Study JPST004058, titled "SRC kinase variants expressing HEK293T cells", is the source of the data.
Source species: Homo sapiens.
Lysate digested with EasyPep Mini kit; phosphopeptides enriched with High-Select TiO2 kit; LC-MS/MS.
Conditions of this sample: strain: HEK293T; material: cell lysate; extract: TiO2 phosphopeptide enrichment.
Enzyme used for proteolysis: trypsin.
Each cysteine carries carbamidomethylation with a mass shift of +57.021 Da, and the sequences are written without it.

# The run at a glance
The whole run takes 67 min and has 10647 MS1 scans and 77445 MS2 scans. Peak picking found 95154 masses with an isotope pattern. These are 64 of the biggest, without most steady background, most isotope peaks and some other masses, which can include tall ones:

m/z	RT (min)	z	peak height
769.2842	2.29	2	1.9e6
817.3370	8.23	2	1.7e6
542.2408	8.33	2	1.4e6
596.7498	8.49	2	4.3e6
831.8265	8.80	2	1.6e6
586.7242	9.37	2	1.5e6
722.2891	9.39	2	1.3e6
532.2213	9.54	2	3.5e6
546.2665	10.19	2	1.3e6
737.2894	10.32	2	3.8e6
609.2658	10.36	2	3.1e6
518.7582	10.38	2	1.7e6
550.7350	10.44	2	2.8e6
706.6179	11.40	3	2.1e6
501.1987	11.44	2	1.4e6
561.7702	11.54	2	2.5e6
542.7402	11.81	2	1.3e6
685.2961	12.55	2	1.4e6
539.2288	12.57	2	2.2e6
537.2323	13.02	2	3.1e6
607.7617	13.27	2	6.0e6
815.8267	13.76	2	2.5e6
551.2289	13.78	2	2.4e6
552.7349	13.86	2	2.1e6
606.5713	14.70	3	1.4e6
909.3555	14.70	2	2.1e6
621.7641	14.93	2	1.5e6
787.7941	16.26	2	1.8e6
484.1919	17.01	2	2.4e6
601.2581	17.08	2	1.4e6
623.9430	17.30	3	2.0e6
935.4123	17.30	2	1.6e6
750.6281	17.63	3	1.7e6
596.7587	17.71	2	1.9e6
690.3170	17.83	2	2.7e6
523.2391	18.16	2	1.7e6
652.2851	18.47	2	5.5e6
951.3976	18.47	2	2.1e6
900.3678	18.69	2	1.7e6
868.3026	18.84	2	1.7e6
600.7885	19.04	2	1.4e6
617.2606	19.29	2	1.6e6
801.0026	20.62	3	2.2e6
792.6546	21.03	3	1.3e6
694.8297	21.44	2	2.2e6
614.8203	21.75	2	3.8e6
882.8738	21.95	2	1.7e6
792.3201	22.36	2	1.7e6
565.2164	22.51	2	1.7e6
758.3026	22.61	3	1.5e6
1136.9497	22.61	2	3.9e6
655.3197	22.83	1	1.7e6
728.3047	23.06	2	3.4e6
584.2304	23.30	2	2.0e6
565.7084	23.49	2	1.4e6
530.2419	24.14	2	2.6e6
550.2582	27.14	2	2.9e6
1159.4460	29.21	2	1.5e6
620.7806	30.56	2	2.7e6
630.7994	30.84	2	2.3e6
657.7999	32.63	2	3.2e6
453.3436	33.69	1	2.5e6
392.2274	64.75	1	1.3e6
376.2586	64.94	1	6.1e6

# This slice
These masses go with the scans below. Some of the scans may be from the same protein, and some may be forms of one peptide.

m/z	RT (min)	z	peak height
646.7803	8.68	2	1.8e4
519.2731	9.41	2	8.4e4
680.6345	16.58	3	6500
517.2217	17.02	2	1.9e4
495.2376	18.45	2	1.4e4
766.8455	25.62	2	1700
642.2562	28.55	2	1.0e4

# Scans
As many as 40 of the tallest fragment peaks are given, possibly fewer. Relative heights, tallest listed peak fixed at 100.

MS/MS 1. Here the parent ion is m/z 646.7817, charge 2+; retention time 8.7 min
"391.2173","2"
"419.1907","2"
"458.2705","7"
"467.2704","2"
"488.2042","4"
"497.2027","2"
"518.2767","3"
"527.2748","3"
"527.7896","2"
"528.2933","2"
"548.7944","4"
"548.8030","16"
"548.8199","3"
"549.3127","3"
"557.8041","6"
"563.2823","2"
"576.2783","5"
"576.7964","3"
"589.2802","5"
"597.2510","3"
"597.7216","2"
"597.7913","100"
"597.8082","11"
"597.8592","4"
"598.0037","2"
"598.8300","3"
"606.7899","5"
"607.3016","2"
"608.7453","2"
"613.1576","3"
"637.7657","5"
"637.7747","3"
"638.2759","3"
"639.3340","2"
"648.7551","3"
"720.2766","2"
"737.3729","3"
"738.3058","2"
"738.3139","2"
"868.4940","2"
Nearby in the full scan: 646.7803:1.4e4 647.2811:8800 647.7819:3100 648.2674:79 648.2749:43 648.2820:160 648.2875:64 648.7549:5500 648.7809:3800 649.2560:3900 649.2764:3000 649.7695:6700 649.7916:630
Peptide call: none found

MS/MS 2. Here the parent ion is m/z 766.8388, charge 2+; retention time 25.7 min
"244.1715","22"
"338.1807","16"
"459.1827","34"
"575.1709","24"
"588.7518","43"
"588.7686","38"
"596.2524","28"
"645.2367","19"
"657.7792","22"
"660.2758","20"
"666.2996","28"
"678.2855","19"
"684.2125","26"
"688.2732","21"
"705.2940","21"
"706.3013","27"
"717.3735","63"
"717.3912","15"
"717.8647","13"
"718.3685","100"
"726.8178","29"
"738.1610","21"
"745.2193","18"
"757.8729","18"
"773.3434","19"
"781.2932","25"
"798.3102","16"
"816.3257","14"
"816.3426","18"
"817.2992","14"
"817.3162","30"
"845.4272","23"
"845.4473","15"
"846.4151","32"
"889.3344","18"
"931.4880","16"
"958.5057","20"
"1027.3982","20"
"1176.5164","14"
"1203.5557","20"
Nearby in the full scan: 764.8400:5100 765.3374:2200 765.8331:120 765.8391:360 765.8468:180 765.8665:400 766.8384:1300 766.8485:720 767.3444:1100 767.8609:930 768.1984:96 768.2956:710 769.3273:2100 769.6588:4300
Peptide call: TTEY(ph)LQPNPAYR [60%]; else TT(ph)EYLQPNPAYR [15%]; else T(ph)TEYLQPNPAYR [10%]
Source protein: Endophilin-A3 (SH3GL3, Q99963)
Fragment ions (best match): {"717.3735": "y6", "575.1709": "b4", "845.4272": "y7", "1027.3982": "b8", "958.5057": "y8", "338.1807": "y2", "798.3102": "b6-H2O", "816.3257": "b6", "717.8647": "precursor-H3PO4^2+"}

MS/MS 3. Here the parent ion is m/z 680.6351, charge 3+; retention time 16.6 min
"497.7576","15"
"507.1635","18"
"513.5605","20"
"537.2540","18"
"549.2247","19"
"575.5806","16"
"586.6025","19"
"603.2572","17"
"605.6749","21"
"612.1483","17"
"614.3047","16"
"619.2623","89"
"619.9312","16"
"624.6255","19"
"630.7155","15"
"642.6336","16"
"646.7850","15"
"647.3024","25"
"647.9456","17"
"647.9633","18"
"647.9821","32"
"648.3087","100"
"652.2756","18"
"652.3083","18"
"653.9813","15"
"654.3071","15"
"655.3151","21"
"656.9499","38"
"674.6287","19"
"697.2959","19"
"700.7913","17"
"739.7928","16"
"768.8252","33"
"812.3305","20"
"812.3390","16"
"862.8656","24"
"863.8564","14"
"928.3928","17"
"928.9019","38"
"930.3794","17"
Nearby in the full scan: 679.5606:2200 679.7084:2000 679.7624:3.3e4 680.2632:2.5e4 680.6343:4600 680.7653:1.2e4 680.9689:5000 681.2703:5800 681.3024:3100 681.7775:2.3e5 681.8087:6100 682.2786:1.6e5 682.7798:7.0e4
Peptide call: ALMTSHGSVEGRS(ph)PSSNDK [80%]; else ALMTSHGS(ph)VEGRSPSSNDK [5%]; else anything else [15%]
Source protein: Protein ECT2 (ECT2, Q9H8V3)
Fragment ions (best match): {"648.3087": "b13-H3PO4^2+", "619.2623": "y11-H2O^2+", "656.9499": "y18^3+", "768.8252": "y14^2+", "647.9821": "precursor-H3PO4^3+", "647.3024": "y6", "862.8656": "y16^2+", "674.6287": "precursor-H2O^3+", "697.2959": "b13^2+", "928.3928": "y17^2+", "575.5806": "y16^3+", "812.3390": "y15^2+"}

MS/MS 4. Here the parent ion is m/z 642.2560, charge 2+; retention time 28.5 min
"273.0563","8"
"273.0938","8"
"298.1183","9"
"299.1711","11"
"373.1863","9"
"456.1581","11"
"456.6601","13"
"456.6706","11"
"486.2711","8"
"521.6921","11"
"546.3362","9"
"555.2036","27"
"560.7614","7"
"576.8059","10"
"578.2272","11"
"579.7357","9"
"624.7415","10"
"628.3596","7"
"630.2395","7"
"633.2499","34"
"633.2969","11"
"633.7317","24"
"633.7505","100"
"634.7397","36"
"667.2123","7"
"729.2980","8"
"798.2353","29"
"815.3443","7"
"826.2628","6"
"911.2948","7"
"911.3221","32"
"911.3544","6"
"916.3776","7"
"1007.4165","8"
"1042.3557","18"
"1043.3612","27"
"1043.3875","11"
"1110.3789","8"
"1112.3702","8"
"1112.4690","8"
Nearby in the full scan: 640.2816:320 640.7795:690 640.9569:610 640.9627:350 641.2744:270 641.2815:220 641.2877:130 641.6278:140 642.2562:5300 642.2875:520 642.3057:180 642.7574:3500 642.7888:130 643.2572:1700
Peptide call: QLMLY(ph)Y(ph)HR [99%]
Source protein: Cilia- and flagella-associated protein 298 (CFAP298, P57076)
Fragment ions: {"633.7505": "precursor-NH3^2+", "633.2499": "precursor-H2O^2+", "911.3221": "y5", "798.2353": "y4", "555.2036": "y3", "1042.3557": "y6", "578.2272": "y7^2+", "456.1581": "y5^2+", "521.6921": "y6^2+", "373.1863": "b3", "729.2980": "b5", "486.2711": "b4"}

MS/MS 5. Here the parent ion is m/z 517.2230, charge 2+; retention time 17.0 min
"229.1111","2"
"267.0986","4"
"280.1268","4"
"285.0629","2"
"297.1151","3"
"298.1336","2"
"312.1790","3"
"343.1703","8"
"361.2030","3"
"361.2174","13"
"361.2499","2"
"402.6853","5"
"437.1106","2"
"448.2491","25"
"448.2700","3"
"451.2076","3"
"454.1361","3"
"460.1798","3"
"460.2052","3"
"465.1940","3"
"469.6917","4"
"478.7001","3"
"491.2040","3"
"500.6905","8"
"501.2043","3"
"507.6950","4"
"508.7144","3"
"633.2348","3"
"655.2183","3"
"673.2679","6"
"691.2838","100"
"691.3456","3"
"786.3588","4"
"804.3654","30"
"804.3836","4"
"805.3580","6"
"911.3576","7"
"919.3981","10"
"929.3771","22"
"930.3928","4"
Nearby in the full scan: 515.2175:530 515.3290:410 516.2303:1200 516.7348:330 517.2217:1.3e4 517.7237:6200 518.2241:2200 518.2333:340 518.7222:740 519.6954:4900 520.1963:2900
Peptide call: NDIY(ph)SVSR [99%]
Source protein: ATP-dependent RNA helicase SUPV3L1, mitochondrial (SUPV3L1, Q8IYB8)
Fragment ions: {"691.2838": "y5", "804.3654": "y6", "448.2491": "y4", "361.2174": "y3", "919.3981": "y7", "673.2679": "y5-H2O", "402.6853": "y6^2+", "786.3588": "y6-H2O", "655.2183": "b5-H2O", "508.7144": "precursor-NH3^2+", "460.2052": "y7^2+"}

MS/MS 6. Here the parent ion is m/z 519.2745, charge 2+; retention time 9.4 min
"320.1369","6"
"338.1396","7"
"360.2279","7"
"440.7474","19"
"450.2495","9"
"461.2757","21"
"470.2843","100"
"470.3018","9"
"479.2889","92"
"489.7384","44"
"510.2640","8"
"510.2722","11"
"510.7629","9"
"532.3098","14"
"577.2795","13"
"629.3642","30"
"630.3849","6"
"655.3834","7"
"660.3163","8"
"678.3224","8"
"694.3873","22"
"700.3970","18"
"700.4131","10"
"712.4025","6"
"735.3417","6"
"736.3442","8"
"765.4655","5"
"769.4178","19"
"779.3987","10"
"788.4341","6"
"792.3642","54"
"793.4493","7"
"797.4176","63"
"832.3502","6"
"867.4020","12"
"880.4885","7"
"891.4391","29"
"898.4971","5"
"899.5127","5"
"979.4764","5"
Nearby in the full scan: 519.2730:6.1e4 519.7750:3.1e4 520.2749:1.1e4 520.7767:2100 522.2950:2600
Peptide call: FVLCGTNVK [40%]; else anything else [60%]
Source protein: Signal transducer and activator of transcription 4 (STAT4, Q14765), if the peptide is right
Fragment ions: {"792.3642": "b7", "891.4391": "b8", "461.2757": "y4", "577.2795": "b5", "510.2722": "precursor-H2O^2+", "510.7629": "precursor-NH3^2+", "660.3163": "b6-H2O", "678.3224": "b6", "360.2279": "b3"}

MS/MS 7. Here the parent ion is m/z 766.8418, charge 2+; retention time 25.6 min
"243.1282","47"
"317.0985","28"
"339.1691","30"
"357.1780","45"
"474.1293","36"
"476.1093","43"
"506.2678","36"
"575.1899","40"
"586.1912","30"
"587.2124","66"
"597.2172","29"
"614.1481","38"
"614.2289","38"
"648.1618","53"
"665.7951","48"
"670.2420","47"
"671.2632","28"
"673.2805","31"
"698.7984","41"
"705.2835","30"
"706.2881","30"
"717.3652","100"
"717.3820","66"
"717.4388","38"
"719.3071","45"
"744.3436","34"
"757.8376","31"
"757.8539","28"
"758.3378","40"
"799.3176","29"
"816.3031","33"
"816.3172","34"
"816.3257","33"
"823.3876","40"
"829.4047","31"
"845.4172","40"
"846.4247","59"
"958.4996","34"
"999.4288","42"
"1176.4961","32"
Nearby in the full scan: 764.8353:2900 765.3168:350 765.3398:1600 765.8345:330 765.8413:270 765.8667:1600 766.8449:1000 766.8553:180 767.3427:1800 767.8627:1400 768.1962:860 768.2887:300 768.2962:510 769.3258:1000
Peptide call: TTEY(ph)LQPNPAYR [70%]; else TT(ph)EYLQPNPAYR [15%]; else T(ph)TEYLQPNPAYR [5%]
Source protein: Endophilin-A3 (SH3GL3, Q99963)
Fragment ions (best match): {"717.3652": "y6", "665.7951": "y10^2+", "670.2420": "b5-H2O", "758.3378": "precursor-NH3^2+", "845.4172": "y7", "506.2678": "y4", "958.4996": "y8", "816.3172": "b6", "757.8376": "precursor-H2O^2+"}

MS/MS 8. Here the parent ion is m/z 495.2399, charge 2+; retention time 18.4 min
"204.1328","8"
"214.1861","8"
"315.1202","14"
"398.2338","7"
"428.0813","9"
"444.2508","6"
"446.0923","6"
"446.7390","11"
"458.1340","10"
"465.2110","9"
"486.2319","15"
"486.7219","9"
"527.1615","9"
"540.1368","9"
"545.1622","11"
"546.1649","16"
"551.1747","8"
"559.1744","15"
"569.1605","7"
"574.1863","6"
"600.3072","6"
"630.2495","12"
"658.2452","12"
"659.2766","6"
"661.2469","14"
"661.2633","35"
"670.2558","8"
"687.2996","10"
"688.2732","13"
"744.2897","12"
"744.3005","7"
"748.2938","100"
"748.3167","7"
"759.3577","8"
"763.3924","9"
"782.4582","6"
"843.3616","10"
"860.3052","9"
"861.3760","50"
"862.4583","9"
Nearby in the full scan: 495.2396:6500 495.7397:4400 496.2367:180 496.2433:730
Peptide call: KLSDY(ph)VGK [99%]
Source protein: Cilia- and flagella-associated protein 298 (CFAP298, P57076)
Fragment ions: {"748.2938": "y6", "861.3760": "y7", "661.2633": "y5", "486.2319": "precursor-H2O^2+", "545.1622": "internal SDY(ph)V", "458.1340": "internal DY(ph)V", "843.3616": "b7", "486.7219": "precursor-NH3^2+", "670.2558": "b5-NH3", "204.1328": "y2", "444.2508": "b4"}

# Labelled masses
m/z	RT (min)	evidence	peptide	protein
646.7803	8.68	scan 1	unknown	-
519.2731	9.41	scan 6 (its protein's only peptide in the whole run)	FVLCGTNVK (only a guess)	STAT4, if the peptide is right (rests on one peptide)
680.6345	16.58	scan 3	ALMTSHGSVEGRS(ph)PSSNDK (site uncertain)	ECT2
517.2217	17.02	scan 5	NDIY(ph)SVSR	SUPV3L1
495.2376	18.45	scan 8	KLSDY(ph)VGK	CFAP298
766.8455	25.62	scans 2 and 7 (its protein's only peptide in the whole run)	TTEY(ph)LQPNPAYR (site uncertain)	SH3GL3 (rests on one peptide)
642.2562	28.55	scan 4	QLMLY(ph)Y(ph)HR	CFAP298

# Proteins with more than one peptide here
- Scans 4 and 8: 2 peptides of Cilia- and flagella-associated protein 298 (CFAP298, P57076). These scans cover residues 203-210 and 241-248 of its 290 residues.